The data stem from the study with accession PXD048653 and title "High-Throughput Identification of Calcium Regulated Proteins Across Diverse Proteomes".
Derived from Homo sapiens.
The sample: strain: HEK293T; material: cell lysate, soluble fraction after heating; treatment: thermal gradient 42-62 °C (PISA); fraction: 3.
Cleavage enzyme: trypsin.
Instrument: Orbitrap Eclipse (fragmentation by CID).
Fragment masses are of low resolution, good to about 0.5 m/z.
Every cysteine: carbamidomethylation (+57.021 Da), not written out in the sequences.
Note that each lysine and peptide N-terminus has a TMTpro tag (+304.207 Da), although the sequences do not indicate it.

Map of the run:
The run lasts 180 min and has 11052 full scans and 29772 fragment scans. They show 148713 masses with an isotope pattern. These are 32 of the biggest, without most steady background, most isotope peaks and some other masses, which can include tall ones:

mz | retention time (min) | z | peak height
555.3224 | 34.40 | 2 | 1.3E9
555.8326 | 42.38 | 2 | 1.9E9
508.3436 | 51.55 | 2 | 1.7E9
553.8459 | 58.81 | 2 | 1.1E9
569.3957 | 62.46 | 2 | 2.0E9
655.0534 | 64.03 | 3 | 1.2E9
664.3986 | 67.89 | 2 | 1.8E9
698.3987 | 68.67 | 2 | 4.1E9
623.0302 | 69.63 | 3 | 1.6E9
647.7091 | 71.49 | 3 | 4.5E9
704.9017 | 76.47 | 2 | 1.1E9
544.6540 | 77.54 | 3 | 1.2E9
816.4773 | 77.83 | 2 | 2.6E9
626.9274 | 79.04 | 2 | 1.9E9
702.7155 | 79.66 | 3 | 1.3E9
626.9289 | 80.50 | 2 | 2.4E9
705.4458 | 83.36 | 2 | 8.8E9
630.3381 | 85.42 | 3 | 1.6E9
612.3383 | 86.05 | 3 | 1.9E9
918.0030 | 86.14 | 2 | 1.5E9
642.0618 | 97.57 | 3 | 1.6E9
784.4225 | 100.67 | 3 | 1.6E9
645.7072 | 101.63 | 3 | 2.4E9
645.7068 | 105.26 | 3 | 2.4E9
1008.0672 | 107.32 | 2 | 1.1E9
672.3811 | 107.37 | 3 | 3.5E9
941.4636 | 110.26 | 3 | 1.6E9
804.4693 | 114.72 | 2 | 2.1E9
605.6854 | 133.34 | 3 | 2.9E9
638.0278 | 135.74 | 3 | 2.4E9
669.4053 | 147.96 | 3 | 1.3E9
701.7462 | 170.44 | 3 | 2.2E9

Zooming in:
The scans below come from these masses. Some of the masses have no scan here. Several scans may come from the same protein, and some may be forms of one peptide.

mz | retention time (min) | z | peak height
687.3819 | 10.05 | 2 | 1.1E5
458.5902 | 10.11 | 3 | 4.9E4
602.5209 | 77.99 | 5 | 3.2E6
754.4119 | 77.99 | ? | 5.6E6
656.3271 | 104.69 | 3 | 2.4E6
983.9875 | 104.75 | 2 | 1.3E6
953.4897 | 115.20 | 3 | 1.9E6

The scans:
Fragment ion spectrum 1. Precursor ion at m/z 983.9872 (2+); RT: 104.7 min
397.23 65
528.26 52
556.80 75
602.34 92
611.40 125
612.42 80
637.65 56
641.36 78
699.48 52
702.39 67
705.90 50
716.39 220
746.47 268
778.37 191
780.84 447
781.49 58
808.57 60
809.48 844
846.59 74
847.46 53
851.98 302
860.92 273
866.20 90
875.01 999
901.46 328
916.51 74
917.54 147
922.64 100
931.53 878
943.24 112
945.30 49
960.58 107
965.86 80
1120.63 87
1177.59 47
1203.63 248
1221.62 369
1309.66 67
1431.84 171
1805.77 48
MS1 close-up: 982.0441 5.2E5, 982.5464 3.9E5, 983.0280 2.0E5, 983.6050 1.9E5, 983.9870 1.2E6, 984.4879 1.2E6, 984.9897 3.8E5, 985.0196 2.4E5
Fragment matches: 746.47 = y7; 612.42 = b3; 699.48 = b4; 846.59 = b5; 960.58 = b6; 1120.63 = b7; 1221.62 = b8; 611.40 = b8++; 1431.84 = b10; 716.39 = b10++; 780.84 = b11++; 809.48 = b12++; 875.01 = b13++; 931.53 = b14++; 1203.63 = b8-H2O; 602.34 = b8-H2O++; 866.20 = b13-H2O++; 922.64 = b14-H2O++
Ranked matches: {"VAHSFNCTPIEGMLS": 0.99}
From: Proliferation-associated protein 2G4 (PA2G4, Q9UQ80)

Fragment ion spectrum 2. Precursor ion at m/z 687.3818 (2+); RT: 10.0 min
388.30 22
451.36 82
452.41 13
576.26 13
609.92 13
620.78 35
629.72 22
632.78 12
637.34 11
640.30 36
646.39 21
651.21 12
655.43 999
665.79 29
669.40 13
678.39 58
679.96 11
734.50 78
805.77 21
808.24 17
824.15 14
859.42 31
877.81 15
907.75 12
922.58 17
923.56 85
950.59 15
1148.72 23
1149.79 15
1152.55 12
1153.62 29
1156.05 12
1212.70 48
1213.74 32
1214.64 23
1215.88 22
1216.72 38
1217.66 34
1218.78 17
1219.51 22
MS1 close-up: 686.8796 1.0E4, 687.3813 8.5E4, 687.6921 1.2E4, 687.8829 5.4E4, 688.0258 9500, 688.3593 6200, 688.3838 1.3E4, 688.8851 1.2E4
Fragment matches: 451.36 = y1; 734.50 = y4; 640.30 = b3; 923.56 = b6; 678.39 = prec-H2O++
Ranked matches: {"M(+15.99)STPADK": 0.99}
From: Serine/threonine-protein kinase RIO1 (RIOK1, Q9BRS2)

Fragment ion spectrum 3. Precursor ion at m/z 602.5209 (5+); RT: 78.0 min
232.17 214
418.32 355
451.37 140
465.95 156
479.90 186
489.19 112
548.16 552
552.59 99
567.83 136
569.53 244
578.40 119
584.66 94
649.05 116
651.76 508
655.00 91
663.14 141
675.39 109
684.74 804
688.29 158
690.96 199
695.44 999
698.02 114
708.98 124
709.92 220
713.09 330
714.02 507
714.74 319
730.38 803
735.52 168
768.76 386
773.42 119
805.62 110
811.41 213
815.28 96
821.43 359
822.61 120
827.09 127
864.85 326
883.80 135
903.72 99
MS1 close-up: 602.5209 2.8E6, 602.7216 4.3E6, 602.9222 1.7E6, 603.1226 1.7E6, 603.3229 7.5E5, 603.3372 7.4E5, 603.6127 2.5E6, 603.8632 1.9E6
Fragment matches: 232.17 = y2; 675.39 = y7; 451.37 = y9++; 655.00 = y13++; 489.19 = y14+++; 651.76 = y18+++; 730.38 = y20+++; 768.76 = y21+++; 811.41 = y22+++; 578.40 = b2; 821.43 = b4; 827.09 = b19+++; 418.32 = y4 or b1; 479.90 = b5++ or y10++; 684.74 = y19+++ or b14+++; 864.85 = y23+++ or b20+++; 822.61 = b4 iso1
Ranked matches: {"LCQDHVNFPERPRPGLLGSIGEGR": 0.99}
From: Isoform 2 of Proto-oncogene c-Rel (REL, Q04864-2)

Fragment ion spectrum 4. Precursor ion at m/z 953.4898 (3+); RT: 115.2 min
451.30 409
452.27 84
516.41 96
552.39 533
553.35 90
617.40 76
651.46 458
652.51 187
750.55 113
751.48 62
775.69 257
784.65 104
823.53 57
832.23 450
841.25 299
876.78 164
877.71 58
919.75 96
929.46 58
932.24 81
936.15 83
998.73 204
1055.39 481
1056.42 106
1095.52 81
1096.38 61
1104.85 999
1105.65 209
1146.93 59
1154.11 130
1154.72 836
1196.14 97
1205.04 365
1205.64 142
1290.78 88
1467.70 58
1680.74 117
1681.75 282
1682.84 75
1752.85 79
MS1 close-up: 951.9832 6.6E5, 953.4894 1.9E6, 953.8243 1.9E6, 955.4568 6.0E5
Fragment matches: 451.30 = y1; 552.39 = y2; 651.46 = y3; 750.55 = y4; 784.65 = b11++; 1680.74 = b12; 841.25 = b12++; 876.78 = b13++; 998.73 = b15++; 1055.39 = b16++; 1104.85 = b17++; 1154.11 = b18++; 1205.04 = b19++; 832.23 = b12-H2O++; 932.24 = b14-H2O++; 1095.52 = b17-H2O++; 452.27 = y1 iso1; 553.35 = y2 iso1; 652.51 = y3 iso1; 751.48 = y4 iso1
Ranked matches: {"MSGEDEQQEQTIAEDLVVTK": 0.90}
From: Proliferation-associated protein 2G4 (PA2G4, Q9UQ80)

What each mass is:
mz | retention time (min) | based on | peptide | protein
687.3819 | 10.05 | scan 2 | M(+15.99)STPADK | RIOK1
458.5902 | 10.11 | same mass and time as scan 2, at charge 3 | M(+15.99)STPADK | RIOK1
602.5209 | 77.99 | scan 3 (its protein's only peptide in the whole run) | LCQDHVNFPERPRPGLLGSIGEGR | REL (rests on one peptide)
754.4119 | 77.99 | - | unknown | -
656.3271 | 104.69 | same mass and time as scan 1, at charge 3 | VAHSFNCTPIEGMLS | PA2G4
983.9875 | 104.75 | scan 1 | VAHSFNCTPIEGMLS | PA2G4
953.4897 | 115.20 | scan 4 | MSGEDEQQEQTIAEDLVVTK | PA2G4

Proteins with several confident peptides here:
- Scans 1 and 4: 2 peptides of Proliferation-associated protein 2G4 (PA2G4, Q9UQ80). These scans cover residues 1-20 and 173-187 of its 394 residues.